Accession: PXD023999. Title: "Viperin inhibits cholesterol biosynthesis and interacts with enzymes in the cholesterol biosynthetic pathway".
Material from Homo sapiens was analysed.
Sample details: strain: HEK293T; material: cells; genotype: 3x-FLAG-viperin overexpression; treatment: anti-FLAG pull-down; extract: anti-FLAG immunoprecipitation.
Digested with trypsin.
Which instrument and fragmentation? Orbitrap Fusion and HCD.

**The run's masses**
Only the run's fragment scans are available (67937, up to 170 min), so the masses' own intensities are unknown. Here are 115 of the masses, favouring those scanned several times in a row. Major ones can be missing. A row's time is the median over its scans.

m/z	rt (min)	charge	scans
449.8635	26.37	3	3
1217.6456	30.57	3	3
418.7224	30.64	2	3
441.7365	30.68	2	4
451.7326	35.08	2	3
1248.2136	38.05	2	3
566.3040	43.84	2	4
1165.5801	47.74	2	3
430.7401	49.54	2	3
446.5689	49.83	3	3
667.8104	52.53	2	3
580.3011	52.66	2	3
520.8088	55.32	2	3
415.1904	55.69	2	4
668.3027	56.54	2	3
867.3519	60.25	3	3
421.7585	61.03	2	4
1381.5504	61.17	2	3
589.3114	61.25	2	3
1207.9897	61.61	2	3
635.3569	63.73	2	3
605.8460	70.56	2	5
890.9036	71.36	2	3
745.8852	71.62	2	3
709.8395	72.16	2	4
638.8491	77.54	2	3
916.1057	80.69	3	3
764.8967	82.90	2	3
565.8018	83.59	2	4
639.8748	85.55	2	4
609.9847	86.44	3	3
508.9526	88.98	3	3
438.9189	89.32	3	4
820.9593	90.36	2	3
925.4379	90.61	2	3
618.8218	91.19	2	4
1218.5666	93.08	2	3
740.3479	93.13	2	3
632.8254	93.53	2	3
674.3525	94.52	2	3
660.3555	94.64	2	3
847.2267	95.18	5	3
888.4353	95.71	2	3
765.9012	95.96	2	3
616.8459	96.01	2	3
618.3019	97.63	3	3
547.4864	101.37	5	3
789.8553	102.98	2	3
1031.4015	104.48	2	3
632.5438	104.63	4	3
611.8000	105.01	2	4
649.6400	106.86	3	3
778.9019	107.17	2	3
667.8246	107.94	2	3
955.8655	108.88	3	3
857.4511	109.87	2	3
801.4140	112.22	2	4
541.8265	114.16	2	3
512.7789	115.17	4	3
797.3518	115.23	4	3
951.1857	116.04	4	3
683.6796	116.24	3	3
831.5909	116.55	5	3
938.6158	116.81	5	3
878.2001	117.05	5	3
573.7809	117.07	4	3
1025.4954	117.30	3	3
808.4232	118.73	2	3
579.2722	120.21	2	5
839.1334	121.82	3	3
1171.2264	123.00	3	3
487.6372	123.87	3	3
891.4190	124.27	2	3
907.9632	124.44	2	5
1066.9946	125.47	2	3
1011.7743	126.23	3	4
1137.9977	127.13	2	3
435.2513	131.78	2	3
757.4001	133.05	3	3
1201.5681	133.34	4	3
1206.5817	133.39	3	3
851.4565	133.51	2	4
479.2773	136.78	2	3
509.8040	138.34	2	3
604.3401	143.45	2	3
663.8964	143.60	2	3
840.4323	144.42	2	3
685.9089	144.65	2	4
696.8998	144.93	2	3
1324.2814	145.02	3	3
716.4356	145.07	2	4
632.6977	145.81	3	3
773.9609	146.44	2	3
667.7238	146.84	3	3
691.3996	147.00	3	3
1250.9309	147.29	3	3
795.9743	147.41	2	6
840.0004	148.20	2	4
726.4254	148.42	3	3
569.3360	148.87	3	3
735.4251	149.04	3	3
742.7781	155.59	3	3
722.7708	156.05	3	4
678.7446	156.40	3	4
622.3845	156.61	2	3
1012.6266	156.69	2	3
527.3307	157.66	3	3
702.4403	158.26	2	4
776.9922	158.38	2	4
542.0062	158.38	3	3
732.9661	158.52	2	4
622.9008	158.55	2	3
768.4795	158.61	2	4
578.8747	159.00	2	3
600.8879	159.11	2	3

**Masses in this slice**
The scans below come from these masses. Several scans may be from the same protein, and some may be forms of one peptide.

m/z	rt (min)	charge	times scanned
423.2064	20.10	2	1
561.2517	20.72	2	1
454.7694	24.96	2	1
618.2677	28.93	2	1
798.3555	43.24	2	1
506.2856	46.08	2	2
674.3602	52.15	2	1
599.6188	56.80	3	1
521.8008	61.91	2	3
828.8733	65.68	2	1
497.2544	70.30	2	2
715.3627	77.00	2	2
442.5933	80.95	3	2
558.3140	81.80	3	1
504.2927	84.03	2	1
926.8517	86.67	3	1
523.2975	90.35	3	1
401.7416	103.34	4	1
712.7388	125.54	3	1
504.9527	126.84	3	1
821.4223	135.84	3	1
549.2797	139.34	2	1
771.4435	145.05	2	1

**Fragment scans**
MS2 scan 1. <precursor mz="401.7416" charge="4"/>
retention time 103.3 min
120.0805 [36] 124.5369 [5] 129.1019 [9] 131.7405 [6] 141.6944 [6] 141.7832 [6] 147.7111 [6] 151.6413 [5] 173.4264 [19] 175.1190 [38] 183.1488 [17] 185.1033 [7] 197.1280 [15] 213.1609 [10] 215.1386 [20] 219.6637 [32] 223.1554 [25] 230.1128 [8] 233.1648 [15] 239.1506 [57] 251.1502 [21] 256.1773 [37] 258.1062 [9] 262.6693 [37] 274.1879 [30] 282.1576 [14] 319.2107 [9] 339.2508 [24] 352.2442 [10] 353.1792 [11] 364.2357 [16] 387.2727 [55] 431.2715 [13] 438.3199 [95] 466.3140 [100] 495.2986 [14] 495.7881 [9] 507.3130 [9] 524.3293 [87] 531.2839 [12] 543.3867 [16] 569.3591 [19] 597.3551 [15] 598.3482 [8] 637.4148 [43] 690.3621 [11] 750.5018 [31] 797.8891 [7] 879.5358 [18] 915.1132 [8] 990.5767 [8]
Ions assigned:
- y1 +R, 175.1190
- y2 +V, 274.1879
- y3 +I, 387.2727
- y4 +H, 524.3293
- y4²⁺, 262.6693
- y5 +L, 637.4148
- y5²⁺, 319.2107
- y6 +L, 750.5018
- y7 +E, 879.5358
- b2 +VR, 256.1773
- b4 +PI, 466.3140
- b5 +M, 597.3551
- y7-H2O²⁺, 431.2715
- y8-NH3, 990.5767
- y8-H2O²⁺, 495.2986
- y8-NH3²⁺, 495.7881
- b2-NH3, 239.1506
- b2-NH3²⁺, 120.0805
- a4, 438.3199
- a5, 569.3591
- int. IV, 213.1609
- int. LH-CO, 223.1554
- int. LH, 251.1502
- int. LLH, 364.2357
Best hit: VRPIMQELLHIVR, almost certain, 99%

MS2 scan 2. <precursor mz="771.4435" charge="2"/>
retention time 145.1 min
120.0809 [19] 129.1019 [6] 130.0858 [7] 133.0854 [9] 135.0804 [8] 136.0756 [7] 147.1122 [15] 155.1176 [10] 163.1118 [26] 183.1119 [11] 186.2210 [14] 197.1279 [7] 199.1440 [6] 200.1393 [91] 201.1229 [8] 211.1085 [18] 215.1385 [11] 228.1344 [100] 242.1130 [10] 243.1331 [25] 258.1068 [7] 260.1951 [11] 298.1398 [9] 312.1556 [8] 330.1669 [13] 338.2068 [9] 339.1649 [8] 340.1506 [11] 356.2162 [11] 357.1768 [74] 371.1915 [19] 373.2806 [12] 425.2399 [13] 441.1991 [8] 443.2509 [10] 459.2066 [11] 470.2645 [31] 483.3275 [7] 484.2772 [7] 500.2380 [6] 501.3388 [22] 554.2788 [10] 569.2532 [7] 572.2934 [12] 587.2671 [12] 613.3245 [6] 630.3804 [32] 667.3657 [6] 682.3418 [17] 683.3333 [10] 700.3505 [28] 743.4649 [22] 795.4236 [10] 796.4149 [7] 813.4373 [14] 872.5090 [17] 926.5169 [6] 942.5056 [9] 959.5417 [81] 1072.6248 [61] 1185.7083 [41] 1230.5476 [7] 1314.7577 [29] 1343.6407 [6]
Ions assigned:
- y1 +K, 147.1122
- y2 +I, 260.1951
- y3 +L, 373.2806
- y4 +Q, 501.3388
- y5 +E, 630.3804
- y6 +I, 743.4649
- y7 +E, 872.5090
- y8 +S, 959.5417
- y9 +L, 1072.6248
- y10 +L, 1185.7083
- y11 +E, 1314.7577
- b2 +NL, 228.1344
- b3 +E, 357.1768
- b4 +L, 470.2645
- y1-H2O, 129.1019
- y1-NH3, 130.0858
- y4-H2O, 483.3275
- y8-NH3, 942.5056
- b2-NH3, 211.1085
- b3-H2O, 339.1649
- b3-NH3, 340.1506
- a2, 200.1393
- int. LS-H2O, 183.1119
- int. LS, 201.1229
- int. LE-CO, 215.1385
- int. LE, 243.1331
- int. EQ, 258.1068
- int. LSE-H2O, 312.1556
- int. LSE, 330.1669
- int. LEL-H2O, 338.2068
- int. LEL, 356.2162
- int. IEQ, 371.1915
- int. ELLS, 443.2509
- int. SEIE, 459.2066
- int. IEQL, 484.2772
- int. EIEQ, 500.2380
Best hit: NLELLSEIEQLIK, almost certain, 99%

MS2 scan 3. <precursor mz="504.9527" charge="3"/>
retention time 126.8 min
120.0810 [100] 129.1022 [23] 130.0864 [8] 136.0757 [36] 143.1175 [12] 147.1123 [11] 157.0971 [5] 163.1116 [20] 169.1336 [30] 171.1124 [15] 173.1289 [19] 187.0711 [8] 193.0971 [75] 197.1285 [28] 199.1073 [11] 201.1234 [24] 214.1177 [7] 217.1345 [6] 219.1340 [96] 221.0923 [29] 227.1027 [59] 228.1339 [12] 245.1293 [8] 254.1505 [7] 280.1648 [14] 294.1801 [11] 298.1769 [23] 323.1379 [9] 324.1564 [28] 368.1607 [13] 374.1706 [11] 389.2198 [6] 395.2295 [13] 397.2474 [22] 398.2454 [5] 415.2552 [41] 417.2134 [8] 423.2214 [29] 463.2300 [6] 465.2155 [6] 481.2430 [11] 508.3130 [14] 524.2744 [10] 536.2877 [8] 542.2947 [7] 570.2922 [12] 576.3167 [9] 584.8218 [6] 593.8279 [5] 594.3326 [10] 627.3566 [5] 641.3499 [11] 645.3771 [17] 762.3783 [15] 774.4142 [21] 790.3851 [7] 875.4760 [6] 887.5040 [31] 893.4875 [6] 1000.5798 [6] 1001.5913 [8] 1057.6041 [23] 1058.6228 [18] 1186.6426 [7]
Ions assigned:
- y1 +K, 147.1123
- y2 +F, 294.1801
- y4 +TL, 508.3130
- y5 +H, 645.3771
- y6 +E, 774.4142
- y7 +L, 887.5040
- y8 +I, 1000.5798
- y9 +G, 1057.6041
- y10 +E, 1186.6426
- y10²⁺, 593.8279
- b2 +LG, 171.1124
- b3 +G, 228.1339
- y1-H2O, 129.1022
- y1-NH3, 130.0864
- y5-H2O, 627.3566
- y10-H2O²⁺, 584.8218
- a2, 143.1175
- int. GGV, 214.1177
- int. LEHT, 481.2430
- imm F, 120.0810
Best hit: LGGVEGILEHTLFK, almost certain, 99%

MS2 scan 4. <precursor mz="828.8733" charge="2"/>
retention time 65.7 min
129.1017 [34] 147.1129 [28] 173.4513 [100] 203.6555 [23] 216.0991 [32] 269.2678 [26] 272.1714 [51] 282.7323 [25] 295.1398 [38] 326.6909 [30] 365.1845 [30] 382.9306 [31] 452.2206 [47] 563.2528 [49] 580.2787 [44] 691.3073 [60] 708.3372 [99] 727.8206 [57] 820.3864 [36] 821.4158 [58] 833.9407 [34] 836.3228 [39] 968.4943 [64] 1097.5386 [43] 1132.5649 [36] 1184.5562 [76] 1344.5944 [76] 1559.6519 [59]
Ions assigned:
- y1 +K, 147.1129
- y3 +SM, 365.1845
- y4 +S, 452.2206
- y5 +Q, 580.2787
- y6 +Q, 708.3372
- y7 +I, 821.4158
- y8 +F, 968.4943
- y9 +E, 1097.5386
- y10 +S, 1184.5562
- y11 +C(cam), 1344.5944
- y13 +SQ, 1559.6519
- b7, 836.3228
- y1-H2O, 129.1017
- y5-NH3, 563.2528
- y6-NH3, 691.3073
- y12-H2O²⁺, 727.8206
- b3-H2O, 295.1398
- int. SQ, 216.0991
Best hit: PSQC(cam)SEFIQQSSMK, almost certain, 99%

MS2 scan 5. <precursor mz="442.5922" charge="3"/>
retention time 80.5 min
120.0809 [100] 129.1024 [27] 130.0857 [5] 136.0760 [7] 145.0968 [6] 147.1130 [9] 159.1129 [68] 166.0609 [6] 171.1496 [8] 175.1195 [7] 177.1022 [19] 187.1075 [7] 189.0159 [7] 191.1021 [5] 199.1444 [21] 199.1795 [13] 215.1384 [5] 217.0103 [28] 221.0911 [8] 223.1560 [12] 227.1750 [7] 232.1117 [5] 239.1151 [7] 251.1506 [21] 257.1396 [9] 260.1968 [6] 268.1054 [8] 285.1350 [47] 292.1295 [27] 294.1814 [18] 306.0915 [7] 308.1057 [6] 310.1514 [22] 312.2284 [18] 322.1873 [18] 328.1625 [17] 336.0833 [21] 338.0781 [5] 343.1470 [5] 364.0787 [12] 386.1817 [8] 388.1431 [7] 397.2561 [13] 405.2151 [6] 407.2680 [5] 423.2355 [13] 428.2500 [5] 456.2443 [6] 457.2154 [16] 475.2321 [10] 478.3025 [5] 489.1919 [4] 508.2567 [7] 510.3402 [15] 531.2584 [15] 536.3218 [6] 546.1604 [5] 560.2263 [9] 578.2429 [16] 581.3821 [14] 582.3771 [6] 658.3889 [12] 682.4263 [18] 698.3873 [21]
Ions assigned:
- y1 +K, 147.1130
- y2 +I, 260.1968
- y3 +H, 397.2561
- y4 +L, 510.3402
- y5 +A, 581.3821
- y6 +T, 682.4263
- b2 +CK, 232.1117
- b5 +ELG, 531.2584
- y1-H2O, 129.1024
- y1-NH3, 130.0857
- b3-H2O, 343.1470
- b4-NH3, 457.2154
Best hit: CKELGITALHIK, highly likely, 90%

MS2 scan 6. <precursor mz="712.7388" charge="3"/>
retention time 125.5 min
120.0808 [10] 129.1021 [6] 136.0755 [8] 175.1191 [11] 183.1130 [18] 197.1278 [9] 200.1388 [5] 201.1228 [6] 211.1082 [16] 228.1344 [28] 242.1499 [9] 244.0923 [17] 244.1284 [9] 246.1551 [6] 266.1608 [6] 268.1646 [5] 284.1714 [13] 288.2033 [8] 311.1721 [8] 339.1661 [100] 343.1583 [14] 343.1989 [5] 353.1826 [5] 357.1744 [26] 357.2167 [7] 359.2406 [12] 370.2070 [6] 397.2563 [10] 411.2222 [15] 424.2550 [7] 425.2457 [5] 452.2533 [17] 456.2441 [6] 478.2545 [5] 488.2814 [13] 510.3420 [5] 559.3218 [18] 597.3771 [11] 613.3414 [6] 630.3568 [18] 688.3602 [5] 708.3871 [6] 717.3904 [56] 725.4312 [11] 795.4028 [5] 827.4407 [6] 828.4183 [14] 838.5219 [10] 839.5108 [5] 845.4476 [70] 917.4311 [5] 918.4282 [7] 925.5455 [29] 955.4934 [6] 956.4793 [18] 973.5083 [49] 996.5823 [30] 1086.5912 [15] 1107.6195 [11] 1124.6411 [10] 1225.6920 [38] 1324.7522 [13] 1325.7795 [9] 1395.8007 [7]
Ions assigned:
- y2 +HK, 284.1714
- y3 +I, 397.2563
- y4 +I, 510.3420
- y5 +S, 597.3771
- y6 +Q, 725.4312
- y7 +L, 838.5219
- y8 +S, 925.5455
- y9 +A, 996.5823
- y10 +Q, 1124.6411
- y11 +T, 1225.6920
- y11²⁺, 613.3414
- y12 +V, 1324.7522
- y13 +A, 1395.8007
- b2 +IN, 228.1344
- b3 +E, 357.1744
- b4 +V, 456.2441
- y1-H2O, 129.1021
- y2-H2O, 266.1608
- y10-NH3, 1107.6195
- b2-NH3, 211.1082
- b3-H2O, 339.1661
- a2, 200.1388
- int. VT-H2O, 183.1130
- int. VT, 201.1228
- int. LQ, 242.1499
- int. NE, 244.0923
- int. TAA, 244.1284
- int. NEV, 343.1583
- int. TAAV, 343.1989
Best hit: INEVLTAAVTQASLQSIIHK, almost certain, 99%

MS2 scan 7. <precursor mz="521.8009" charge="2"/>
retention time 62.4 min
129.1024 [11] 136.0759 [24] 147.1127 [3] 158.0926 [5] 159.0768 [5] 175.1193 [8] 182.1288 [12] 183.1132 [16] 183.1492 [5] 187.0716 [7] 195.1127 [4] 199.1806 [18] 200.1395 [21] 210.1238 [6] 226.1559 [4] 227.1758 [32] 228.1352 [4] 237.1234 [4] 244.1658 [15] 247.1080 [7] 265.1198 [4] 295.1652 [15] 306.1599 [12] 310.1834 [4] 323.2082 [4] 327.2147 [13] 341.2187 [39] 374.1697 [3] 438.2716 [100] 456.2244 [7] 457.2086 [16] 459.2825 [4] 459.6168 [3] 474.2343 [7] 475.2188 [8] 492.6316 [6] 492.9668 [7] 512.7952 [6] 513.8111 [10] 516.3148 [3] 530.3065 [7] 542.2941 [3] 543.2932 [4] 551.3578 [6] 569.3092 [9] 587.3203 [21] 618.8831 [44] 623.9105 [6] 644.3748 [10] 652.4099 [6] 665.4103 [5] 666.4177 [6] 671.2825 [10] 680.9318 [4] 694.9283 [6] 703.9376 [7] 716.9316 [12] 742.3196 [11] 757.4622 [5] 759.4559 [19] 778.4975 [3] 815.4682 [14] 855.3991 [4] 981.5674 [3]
Ions assigned:
- y1 +K, 147.1127
- y2 +P, 244.1658
- y3 +P, 341.2187
- y4 +P, 438.2716
- y5 +I, 551.3578
- y6 +T, 652.4099
- y7 +Y, 815.4682
- b2 +QV, 228.1352
- y1-H2O, 129.1024
- y2-H2O, 226.1559
- y3-H2O, 323.2082
- b2-H2O, 210.1238
- b3-NH3, 374.1697
- b4-H2O, 474.2343
- b4-NH3, 475.2188
- b5-H2O, 587.3203
- a2, 200.1395
- parent-H2O²⁺, 512.7952
- int. PP, 195.1127
- int. YT-CO, 237.1234
- int. YT-H2O, 247.1080
- int. YT, 265.1198
- imm Y, 136.0759
Best hit: QVYTIPPPK, almost certain, 99%

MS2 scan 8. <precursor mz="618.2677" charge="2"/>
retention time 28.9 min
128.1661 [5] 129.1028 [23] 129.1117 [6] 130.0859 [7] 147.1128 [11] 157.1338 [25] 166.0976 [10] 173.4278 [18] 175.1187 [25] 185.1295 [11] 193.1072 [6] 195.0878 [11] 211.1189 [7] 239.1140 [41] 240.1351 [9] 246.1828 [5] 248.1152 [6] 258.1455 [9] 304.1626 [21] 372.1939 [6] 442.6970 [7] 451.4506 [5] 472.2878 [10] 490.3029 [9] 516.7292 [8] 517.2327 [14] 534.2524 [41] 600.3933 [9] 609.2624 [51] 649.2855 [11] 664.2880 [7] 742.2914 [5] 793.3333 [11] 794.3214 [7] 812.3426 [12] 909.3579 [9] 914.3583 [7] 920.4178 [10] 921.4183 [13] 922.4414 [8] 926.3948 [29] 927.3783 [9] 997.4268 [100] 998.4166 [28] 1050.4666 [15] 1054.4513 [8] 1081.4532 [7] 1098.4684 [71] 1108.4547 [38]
Ions assigned:
- y1 +R, 175.1187
- y2 +E, 304.1626
- y4 +TE, 534.2524
- y5 +D, 649.2855
- y6 +Y, 812.3426
- y7 +N, 926.3948
- y8 +A, 997.4268
- y9 +T, 1098.4684
- b2 +HT, 239.1140
- y4-NH3, 517.2327
- y6-H2O, 794.3214
- y7-NH3, 909.3579
- y9-NH3, 1081.4532
- b8-H2O, 914.3583
- a2, 211.1189
- parent-H2O²⁺, 609.2624
Best hit: HTANYDTEER, almost certain, 99%

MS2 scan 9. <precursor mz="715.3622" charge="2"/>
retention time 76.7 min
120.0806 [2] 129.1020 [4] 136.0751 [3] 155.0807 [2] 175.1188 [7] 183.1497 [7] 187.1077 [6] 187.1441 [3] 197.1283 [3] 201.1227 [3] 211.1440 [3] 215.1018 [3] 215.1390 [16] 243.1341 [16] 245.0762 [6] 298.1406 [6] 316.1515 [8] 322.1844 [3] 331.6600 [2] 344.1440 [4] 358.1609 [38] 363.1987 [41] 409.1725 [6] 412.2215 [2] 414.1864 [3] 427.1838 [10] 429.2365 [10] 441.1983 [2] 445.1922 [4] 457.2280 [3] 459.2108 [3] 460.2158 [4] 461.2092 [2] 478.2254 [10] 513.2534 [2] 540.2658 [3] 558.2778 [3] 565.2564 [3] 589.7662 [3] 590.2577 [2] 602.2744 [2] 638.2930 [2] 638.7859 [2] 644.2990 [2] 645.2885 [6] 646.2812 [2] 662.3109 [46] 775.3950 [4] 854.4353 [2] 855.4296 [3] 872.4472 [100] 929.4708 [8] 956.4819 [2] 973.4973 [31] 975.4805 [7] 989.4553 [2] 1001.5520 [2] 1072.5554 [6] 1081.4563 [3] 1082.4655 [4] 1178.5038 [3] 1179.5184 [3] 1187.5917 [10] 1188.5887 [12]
Ions assigned:
- y1 +R, 175.1188
- y3 +ST, 363.1987
- y4 +D, 478.2254
- y5 +S, 565.2564
- y6 +P, 662.3109
- y6²⁺, 331.6600
- y7 +I, 775.3950
- y8 +P, 872.4472
- y9 +T, 973.4973
- y10 +V, 1072.5554
- y11 +D, 1187.5917
- b2 +IE, 243.1341
- b3 +D, 358.1609
- b4 +V, 457.2280
- b5 +T, 558.2778
- y4-H2O, 460.2158
- y6-H2O, 644.2990
- y6-NH3, 645.2885
- y8-H2O, 854.4353
- b5-H2O, 540.2658
- a2, 215.1390
- a4, 429.2365
- int. PI-CO, 183.1497
- int. DV-CO, 187.1077
- int. VT, 201.1227
- int. PI, 211.1440
- int. DV, 215.1018
- int. ED, 245.0762
- int. DVT-H2O, 298.1406
- int. DVT, 316.1515
- int. EDV, 344.1440
- int. EDVT, 445.1922
- y11 M+1, 1188.5887
Best hit: IEDVTPIPSDSTR, almost certain, 99%

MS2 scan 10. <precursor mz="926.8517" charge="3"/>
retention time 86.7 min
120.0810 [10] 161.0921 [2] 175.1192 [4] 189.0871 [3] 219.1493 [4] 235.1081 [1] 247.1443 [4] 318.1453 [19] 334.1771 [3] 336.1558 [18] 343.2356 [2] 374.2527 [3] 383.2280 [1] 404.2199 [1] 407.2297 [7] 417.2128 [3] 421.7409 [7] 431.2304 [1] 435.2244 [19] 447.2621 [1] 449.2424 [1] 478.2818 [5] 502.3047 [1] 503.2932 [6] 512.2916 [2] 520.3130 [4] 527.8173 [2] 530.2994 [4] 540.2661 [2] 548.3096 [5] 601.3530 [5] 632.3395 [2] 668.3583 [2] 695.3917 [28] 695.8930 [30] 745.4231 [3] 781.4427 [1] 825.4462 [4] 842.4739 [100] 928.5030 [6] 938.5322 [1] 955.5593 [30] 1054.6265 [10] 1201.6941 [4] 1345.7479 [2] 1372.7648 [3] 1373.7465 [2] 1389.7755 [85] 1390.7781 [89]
Ions assigned: no ion series assigned
Best hit: no confident match

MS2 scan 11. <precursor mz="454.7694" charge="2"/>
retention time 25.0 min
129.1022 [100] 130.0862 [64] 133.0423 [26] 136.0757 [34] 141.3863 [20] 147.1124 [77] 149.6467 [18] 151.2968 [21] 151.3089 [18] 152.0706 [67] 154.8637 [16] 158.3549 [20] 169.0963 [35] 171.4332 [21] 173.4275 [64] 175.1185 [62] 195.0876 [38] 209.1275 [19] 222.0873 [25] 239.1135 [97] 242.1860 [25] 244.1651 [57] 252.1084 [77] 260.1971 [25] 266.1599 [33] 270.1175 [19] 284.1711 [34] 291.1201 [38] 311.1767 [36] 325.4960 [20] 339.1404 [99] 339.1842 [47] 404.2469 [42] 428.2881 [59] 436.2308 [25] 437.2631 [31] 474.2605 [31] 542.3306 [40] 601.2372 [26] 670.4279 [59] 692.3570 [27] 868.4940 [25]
Ions assigned:
- y1 +K, 147.1124
- y2 +L, 260.1971
- y4 +PA, 428.2881
- y5 +N, 542.3306
- y6 +K, 670.4279
- y7²⁺ +H, 404.2469
- b2 +TH, 239.1135
- y1-H2O, 129.1022
- y1-NH3, 130.0862
- y2-H2O, 242.1860
Best hit: THKNPALK, almost certain, 99%

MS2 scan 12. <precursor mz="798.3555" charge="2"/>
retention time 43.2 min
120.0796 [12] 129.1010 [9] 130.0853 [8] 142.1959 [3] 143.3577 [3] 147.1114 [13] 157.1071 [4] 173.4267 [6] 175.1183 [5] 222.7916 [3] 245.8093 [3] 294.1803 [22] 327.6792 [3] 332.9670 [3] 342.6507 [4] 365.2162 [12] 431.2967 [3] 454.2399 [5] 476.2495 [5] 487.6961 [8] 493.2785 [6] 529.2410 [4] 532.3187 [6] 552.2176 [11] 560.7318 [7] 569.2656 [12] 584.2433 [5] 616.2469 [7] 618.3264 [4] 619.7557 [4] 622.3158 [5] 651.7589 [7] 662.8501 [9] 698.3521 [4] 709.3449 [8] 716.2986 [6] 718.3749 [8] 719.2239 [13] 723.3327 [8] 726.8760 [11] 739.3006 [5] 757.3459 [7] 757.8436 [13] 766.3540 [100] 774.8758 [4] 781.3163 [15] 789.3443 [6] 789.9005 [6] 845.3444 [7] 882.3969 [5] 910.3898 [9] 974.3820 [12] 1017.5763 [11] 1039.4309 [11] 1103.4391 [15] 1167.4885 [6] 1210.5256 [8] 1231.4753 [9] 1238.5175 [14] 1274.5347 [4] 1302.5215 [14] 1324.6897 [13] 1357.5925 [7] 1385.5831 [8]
Ions assigned:
- y1 +K, 147.1114
- y2 +F, 294.1803
- y3 +A, 365.2162
- y4 +Q, 493.2785
- y5 +E, 622.3158
- b4, 454.2399
- b5 +D, 569.2656
- b6 +M(ox), 716.2986
- b7 +E, 845.3444
- b8 +E, 974.3820
- b8²⁺, 487.6961
- b9 +E, 1103.4391
- b9²⁺, 552.2176
- b10 +Q, 1231.4753
- b10²⁺, 616.2469
- b11 +A, 1302.5215
- b11²⁺, 651.7589
- y1-H2O, 129.1010
- y1-NH3, 130.0853
- y4-NH3, 476.2495
- b8-CH4SO, 910.3898
- b9-CH4SO, 1039.4309
- b10-CH4SO, 1167.4885
- b11-CH4SO, 1238.5175
- b12-CH4SO, 1385.5831
- a11, 1274.5347
- parent-CH4SO²⁺, 766.3540
- parent-H2O²⁺, 789.3443
- imm F, 120.0796
Best hit: RPAEDM(ox)EEEQAFK, almost certain, 99%

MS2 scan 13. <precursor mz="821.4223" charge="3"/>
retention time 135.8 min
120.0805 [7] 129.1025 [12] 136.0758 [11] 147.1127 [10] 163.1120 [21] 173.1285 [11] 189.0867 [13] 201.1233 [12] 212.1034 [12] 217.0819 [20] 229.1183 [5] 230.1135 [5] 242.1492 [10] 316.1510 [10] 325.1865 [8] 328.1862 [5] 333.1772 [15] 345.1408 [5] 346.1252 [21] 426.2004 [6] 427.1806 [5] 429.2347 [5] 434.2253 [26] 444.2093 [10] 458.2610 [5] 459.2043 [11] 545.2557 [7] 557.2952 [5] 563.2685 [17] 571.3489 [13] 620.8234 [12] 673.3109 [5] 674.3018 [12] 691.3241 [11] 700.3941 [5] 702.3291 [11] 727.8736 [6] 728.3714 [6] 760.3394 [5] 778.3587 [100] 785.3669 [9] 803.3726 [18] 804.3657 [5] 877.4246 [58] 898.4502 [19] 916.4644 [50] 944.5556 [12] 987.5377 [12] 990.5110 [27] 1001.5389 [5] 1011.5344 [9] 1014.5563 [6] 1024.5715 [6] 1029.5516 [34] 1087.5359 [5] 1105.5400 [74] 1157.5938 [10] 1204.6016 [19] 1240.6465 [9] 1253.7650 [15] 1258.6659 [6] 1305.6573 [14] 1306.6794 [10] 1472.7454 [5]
Ions assigned:
- y1 +K, 147.1127
- y3 +GE, 333.1772
- y4 +T, 434.2253
- y5 +E, 563.2685
- y6 +Q, 691.3241
- y7 +S, 778.3587
- y8 +V, 877.4246
- y9 +L, 990.5110
- y10 +D, 1105.5400
- y11 +V, 1204.6016
- y12 +T, 1305.6573
- b2 +SE, 217.0819
- b3 +E, 346.1252
- b4 +I, 459.2043
- b6 +KD, 702.3291
- b7 +T, 803.3726
- b8 +I, 916.4644
- b9 +L, 1029.5516
- b10 +Q, 1157.5938
- b11 +T, 1258.6659
- b13 +VD, 1472.7454
- y1-H2O, 129.1025
- y3-NH3, 316.1510
- y5-H2O, 545.2557
- y6-H2O, 673.3109
- y6-NH3, 674.3018
- y7-H2O, 760.3394
- y10-H2O, 1087.5359
- b7-H2O, 785.3669
- b8-H2O, 898.4502
- b9-H2O, 1011.5344
- b11-H2O, 1240.6465
- b11-H2O²⁺, 620.8234
- b13-H2O²⁺, 727.8736
- b13-NH3²⁺, 728.3714
- a2, 189.0867
- int. TV-CO, 173.1285
- int. TV, 201.1233
- int. QT-H2O, 212.1034
- int. DL, 229.1183
- int. QT, 230.1135
- int. LQ, 242.1492
- int. VDL, 328.1862
- int. SQE, 345.1408
- int. TVDL, 429.2347
- int. QTVD, 444.2093
- int. IKDT, 458.2610
Best hit: SEEIKDTILQTVDLVSQETGEK, almost certain, 99%

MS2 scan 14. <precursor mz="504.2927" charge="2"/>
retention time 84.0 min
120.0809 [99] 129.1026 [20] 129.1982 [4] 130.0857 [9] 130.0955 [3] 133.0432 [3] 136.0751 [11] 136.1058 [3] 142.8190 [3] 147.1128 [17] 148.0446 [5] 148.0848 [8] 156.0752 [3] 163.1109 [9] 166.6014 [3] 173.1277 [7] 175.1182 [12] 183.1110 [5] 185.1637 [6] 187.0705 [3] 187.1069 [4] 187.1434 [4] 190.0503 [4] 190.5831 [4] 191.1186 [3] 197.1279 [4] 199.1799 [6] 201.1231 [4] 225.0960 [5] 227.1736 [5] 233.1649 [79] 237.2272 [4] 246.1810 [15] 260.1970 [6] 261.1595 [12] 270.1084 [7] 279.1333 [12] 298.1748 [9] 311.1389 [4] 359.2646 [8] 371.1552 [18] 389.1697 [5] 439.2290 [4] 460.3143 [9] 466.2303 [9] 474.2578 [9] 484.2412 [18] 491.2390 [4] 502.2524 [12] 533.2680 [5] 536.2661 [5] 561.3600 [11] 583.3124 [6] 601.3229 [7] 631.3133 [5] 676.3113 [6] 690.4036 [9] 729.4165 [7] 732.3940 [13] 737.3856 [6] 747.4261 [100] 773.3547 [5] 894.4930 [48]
Ions assigned:
- y1 +K, 147.1128
- y2 +V, 246.1810
- y3 +L, 359.2646
- y4 +T, 460.3143
- y5 +T, 561.3600
- y6 +E, 690.4036
- y7 +G, 747.4261
- y8 +F, 894.4930
- b2 +LF, 261.1595
- y1-H2O, 129.1026
- y1-NH3, 130.0857
- y7-H2O, 729.4165
- b6-H2O, 631.3133
- a2, 233.1649
- int. GE, 187.0705
- int. GETT, 389.1697
- imm F, 120.0809
Best hit: LFGETTLVK, almost certain, 99%

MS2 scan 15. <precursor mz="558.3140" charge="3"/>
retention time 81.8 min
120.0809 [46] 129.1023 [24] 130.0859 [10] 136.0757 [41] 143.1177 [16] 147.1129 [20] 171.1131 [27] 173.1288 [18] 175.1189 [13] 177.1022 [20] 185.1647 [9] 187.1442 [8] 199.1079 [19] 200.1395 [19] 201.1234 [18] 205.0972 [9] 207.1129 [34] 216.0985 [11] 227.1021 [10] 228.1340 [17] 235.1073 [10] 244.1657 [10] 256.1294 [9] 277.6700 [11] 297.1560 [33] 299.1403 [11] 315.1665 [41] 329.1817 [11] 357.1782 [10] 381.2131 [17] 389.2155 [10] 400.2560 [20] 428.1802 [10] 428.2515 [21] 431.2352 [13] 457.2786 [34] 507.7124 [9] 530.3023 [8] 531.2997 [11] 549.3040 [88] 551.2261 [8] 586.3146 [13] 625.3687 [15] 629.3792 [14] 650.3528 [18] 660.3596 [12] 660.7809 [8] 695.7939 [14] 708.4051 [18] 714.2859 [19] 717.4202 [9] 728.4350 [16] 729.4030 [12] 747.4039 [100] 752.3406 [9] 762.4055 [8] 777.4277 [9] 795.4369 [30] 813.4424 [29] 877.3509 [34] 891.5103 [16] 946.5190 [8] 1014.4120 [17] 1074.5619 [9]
Ions assigned:
- y1 +K, 147.1129
- y3 +SF, 381.2131
- y5 +PA, 549.3040
- y6 +T, 650.3528
- y7 +P, 747.4039
- b4, 457.2786
- b5²⁺ +P, 277.6700
- b6 +A, 625.3687
- b8 +TS, 813.4424
- y1-H2O, 129.1023
- y1-NH3, 130.0859
- y5-H2O, 531.2997
- b2-H2O²⁺, 120.0809
- b7-H2O, 708.4051
- b8-H2O, 795.4369
- int. PAS, 256.1294
- int. QSL, 329.1817
- int. PATS, 357.1782
Best hit: KQSLPATSIPTPASFK, almost certain, 99%

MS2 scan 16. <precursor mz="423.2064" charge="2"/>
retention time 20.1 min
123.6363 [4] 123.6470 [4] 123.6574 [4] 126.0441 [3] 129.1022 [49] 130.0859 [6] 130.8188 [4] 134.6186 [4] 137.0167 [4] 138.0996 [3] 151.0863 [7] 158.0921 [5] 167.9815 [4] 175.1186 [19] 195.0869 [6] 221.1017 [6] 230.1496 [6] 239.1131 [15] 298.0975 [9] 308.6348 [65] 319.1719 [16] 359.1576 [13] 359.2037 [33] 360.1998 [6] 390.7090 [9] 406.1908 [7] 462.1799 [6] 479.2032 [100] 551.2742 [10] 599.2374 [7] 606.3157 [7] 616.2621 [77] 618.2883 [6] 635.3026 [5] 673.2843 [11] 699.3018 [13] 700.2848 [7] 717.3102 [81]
Ions assigned:
- y1 +R, 175.1186
- y3 +SG, 319.1719
- y4 +C(cam), 479.2032
- y5 +H, 616.2621
- y5²⁺, 308.6348
- y6 +T, 717.3102
- y6²⁺, 359.1576
- b2 +KT, 230.1496
- y1-NH3, 158.0921
- y4-NH3, 462.1799
- y5-NH3, 599.2374
- y6-H2O, 699.3018
- y6-NH3, 700.2848
- int. TH-H2O, 221.1017
- int. TH, 239.1131
- int. HC(cam), 298.0975
Best hit: KTHC(cam)SGR, almost certain, 99%

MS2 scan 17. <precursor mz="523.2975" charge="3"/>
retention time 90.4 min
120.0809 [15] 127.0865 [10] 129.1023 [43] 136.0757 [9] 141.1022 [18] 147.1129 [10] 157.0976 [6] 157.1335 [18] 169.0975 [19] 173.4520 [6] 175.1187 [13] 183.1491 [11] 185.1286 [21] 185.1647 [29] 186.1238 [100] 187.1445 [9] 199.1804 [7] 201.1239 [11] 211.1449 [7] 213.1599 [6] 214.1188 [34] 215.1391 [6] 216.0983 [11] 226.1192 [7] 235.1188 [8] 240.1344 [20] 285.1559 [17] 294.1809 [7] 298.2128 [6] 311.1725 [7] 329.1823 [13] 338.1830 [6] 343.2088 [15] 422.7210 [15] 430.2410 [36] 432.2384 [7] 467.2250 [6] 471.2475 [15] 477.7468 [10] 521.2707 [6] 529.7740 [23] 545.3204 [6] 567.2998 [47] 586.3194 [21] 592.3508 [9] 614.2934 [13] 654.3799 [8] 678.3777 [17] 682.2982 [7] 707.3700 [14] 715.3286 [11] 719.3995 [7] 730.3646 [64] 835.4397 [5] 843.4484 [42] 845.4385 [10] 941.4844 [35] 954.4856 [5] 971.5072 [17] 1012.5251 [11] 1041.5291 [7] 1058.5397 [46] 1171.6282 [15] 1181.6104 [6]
Ions assigned: no ion series assigned
Best hit: unknown

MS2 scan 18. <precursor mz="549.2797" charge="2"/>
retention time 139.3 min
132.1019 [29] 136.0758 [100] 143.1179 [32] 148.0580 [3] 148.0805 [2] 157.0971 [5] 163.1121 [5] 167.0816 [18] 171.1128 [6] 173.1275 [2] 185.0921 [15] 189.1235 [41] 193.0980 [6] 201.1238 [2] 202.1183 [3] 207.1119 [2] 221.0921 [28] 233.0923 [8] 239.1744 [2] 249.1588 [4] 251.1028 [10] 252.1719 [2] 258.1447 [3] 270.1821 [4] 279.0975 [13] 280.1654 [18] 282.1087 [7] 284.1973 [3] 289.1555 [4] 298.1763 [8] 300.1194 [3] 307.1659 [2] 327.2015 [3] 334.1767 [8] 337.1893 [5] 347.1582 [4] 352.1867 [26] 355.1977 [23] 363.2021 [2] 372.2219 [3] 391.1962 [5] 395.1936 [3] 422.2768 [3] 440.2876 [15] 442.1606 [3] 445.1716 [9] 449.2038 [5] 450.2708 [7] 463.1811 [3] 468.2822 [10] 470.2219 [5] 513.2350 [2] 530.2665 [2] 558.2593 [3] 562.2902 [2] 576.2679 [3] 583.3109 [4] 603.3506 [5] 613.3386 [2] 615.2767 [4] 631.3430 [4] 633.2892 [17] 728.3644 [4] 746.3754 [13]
Ions assigned:
- y1 +L, 132.1019
- y2 +G, 189.1235
- y3 +Y, 352.1867
- b2 +YD, 279.0975
- b4 +PS, 463.1811
- b5 +I, 576.2679
- b6 +G, 633.2892
- b7 +I, 746.3754
- y2-H2O, 171.1128
- y3-H2O, 334.1767
- b4-H2O, 445.1716
- b5-H2O, 558.2593
- b6-H2O, 615.2767
- b7-H2O, 728.3644
- a2, 251.1028
- int. PS-CO, 157.0971
- int. PS-H2O, 167.0816
- int. SI-CO, 173.1275
- int. PS, 185.0921
- int. YG-CO, 193.0980
- int. SI, 201.1238
- int. YG, 221.0921
- int. SIG, 258.1447
- int. PSI-H2O, 280.1654
- int. DPS-H2O, 282.1087
- int. IGI, 284.1973
- int. PSI, 298.1763
- int. DPS, 300.1194
- int. PSIG, 355.1977
- int. GIYG, 391.1962
- int. PSIGI, 468.2822
- int. PSIGIY, 631.3430
- imm Y, 136.0758
Best hit: YDPSIGIYGL, almost certain, 99%

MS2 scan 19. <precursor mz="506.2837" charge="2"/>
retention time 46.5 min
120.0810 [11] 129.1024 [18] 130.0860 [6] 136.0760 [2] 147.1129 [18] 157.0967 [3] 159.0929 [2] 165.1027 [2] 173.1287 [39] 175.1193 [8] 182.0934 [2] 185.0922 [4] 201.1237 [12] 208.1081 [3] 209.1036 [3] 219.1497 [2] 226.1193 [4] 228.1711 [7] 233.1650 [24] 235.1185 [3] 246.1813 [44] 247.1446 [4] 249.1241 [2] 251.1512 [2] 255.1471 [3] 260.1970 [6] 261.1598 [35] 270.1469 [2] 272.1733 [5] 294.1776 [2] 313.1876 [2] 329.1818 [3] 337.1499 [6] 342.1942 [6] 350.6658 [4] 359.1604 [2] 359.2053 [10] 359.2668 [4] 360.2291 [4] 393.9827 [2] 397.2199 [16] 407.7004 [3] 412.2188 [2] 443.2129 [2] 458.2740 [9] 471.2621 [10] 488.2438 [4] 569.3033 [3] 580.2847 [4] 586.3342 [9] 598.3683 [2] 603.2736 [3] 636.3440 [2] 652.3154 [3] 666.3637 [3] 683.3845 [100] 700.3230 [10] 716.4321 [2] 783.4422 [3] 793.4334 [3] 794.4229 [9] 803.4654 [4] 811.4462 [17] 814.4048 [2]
Ions assigned:
- y1 +R, 175.1193
- y2 +P, 272.1733
- y3 +S, 359.2053
- y4 +V, 458.2740
- y5 +Q, 586.3342
- y6 +P, 683.3845
- y6²⁺, 342.1942
- y7 +Q, 811.4462
- b2 +SI, 201.1237
- b3 +Q, 329.1818
- y2-NH3, 255.1471
- y5-NH3, 569.3033
- y6-NH3, 666.3637
- y7-H2O, 793.4334
- y7-NH3, 794.4229
- y7-H2O²⁺, 397.2199
- b6-NH3, 636.3440
- a2, 173.1287
- int. SP-CO, 157.0967
- int. SP, 185.0922
- int. QP, 226.1193
- int. PQVS, 412.2188
Best hit: SIQPQVSPR, almost certain, 99%

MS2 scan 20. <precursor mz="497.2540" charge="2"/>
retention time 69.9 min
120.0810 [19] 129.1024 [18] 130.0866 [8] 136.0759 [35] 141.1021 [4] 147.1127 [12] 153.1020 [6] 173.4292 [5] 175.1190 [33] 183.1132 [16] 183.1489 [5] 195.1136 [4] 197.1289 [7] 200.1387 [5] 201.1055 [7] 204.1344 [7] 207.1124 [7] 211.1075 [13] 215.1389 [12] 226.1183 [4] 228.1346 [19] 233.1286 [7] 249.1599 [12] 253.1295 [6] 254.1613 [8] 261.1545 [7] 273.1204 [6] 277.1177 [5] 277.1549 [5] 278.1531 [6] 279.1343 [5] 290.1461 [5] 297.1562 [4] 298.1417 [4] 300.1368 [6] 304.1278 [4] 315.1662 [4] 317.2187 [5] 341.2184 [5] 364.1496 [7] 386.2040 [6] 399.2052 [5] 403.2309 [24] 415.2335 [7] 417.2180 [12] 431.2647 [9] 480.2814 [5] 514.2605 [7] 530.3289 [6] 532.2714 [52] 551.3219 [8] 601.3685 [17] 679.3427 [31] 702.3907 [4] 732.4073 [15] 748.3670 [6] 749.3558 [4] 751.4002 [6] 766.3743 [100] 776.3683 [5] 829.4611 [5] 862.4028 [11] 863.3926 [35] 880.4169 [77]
Ions assigned:
- y1 +R, 175.1190
- y2 +D, 290.1461
- y3 +L, 403.2309
- y4 +E, 532.2714
- y5 +F, 679.3427
- y6 +S, 766.3743
- y7 +N, 880.4169
- b2 +IN, 228.1346
- b3 +S, 315.1662
- y2-NH3, 273.1204
- y3-NH3, 386.2040
- y4-H2O, 514.2605
- y6-H2O, 748.3670
- y7-H2O, 862.4028
- y7-NH3, 863.3926
- b2-NH3, 211.1075
- b3-H2O, 297.1562
- b3-NH3, 298.1417
- a2, 200.1387
- int. FE, 277.1177
- int. SFE, 364.1496
- imm F, 120.0810
Best hit: INSFELDR, almost certain, 99%
Likely also present: YPMAVGLNK/2 at m/z 496.77, with y1 147.1127, y2 261.1545, y4 431.2647, y5 530.3289, y6 601.3685, y7 732.4073, y8 829.4611

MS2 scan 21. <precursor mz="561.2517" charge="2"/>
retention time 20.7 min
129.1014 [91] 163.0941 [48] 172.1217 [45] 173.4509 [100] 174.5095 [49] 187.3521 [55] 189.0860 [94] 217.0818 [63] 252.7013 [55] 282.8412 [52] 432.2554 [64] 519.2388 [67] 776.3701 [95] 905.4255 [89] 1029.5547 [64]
Ions assigned:
- y4, 519.2388
- y6 +EK, 776.3701
- y7 +E, 905.4255
- b2 +SE, 217.0818
- y1-H2O, 129.1014
- a2, 189.0860
Best hit: SEEEKDQEK, highly likely, 90%

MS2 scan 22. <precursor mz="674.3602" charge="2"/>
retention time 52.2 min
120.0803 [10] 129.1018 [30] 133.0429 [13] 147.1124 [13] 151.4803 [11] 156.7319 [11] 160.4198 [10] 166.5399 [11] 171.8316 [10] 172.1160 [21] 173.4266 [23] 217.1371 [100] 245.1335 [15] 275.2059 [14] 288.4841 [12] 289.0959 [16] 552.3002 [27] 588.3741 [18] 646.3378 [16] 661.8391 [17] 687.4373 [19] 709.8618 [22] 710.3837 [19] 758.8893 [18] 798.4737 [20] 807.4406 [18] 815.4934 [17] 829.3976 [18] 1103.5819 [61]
Ions assigned:
- y1 +K, 147.1124
- y2 +K, 275.2059
- y5 +EAI, 588.3741
- y6 +V, 687.4373
- y7 +Q, 815.4934
- y9 +C(cam)Q, 1103.5819
- y9²⁺, 552.3002
- b2 +MI, 245.1335
- y1-H2O, 129.1018
- y7-NH3, 798.4737
- a2, 217.1371
- int. C(cam)Q, 289.0959
- imm C(cam), 133.0429
Best hit: MIC(cam)QQVEAIKK, almost certain, 99%

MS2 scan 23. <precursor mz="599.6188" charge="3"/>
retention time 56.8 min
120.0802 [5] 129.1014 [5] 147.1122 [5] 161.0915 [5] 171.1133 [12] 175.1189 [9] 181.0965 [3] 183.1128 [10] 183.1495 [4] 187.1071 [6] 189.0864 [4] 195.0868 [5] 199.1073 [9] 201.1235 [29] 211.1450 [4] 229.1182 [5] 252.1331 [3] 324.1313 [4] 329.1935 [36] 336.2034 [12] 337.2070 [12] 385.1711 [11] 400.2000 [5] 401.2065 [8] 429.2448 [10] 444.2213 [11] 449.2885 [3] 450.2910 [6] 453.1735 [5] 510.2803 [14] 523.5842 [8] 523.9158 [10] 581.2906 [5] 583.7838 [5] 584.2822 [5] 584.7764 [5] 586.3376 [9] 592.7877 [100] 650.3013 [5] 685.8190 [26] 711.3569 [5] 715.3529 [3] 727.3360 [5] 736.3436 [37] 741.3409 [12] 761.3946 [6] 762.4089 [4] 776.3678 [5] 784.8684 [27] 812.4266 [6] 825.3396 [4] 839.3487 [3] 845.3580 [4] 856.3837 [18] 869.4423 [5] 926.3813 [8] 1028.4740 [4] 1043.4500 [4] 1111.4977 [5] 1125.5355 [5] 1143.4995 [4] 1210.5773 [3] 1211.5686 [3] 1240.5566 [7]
Ions assigned:
- y1 +R, 175.1189
- y3 +GP, 329.1935
- y4 +D, 444.2213
- y6 +RD, 715.3529
- y11²⁺, 592.7877
- y12²⁺ +D, 650.3013
- y13²⁺ +A, 685.8190
- y14²⁺ +T, 736.3436
- y15²⁺ +P, 784.8684
- y15³⁺, 523.5842
- b2 +EV, 229.1182
- y11-H2O²⁺, 583.7838
- y14-H2O²⁺, 727.3360
- a2, 201.1235
- int. PT-CO, 171.1133
- int. PT-H2O, 181.0965
- int. PT, 199.1073
- int. PTAD, 385.1711
- y15³⁺ M+1, 523.9158
- y11-H2O²⁺ M+1, 584.2822
Best hit: EVPTADPTGVDRDDGPR, almost certain, 99%

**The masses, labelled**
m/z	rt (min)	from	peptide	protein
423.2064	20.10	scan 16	KTHC(cam)SGR	SNRPC
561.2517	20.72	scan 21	SEEEKDQEK	SLK
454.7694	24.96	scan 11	THKNPALK	CAP1
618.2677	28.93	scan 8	HTANYDTEER	SCAF11
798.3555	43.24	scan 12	RPAEDM(ox)EEEQAFK	HNRNPK
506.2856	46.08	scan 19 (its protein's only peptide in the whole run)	SIQPQVSPR	GRB10 (rests on one peptide)
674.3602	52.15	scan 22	MIC(cam)QQVEAIKK	RANBP2 (or a close relative)
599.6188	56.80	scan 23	EVPTADPTGVDRDDGPR	LRATD2
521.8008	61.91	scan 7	QVYTIPPPK	-
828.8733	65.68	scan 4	PSQC(cam)SEFIQQSSMK	AHCTF1
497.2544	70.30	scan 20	INSFELDR	ALG14
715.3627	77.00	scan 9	IEDVTPIPSDSTR	RPS14
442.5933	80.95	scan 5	CKELGITALHIK	RPS14
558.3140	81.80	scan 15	KQSLPATSIPTPASFK	RANBP2
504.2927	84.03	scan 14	LFGETTLVK	KNTC1
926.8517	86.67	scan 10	unlabelled	-
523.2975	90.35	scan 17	unlabelled	-
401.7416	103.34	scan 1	VRPIMQELLHIVR	IPO8
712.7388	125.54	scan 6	INEVLTAAVTQASLQSIIHK	WAC
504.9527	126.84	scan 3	LGGVEGILEHTLFK	PRPF8
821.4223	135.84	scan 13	SEEIKDTILQTVDLVSQETGEK	SLK
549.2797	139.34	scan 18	YDPSIGIYGL	RPL11
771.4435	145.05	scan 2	NLELLSEIEQLIK	CDC42BPA

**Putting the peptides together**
- Scans 5 and 9: 2 peptides of Small ribosomal subunit protein uS11 (RPS14, P62263). These scans cover residues 85-96 and 129-141 of its 151 residues.
- Scans 13 and 21: 2 peptides of STE20-like serine/threonine-protein kinase (SLK, Q9H2G2). These scans cover residues 469-477 and 488-509 of its 1235 residues.
- Scans 15 and 22: 2 peptides of E3 SUMO-protein ligase RanBP2 (RANBP2, P49792). These scans cover residues 813-823 and 1507-1522 of its 3224 residues. 1 of the peptides could also come from a close relative.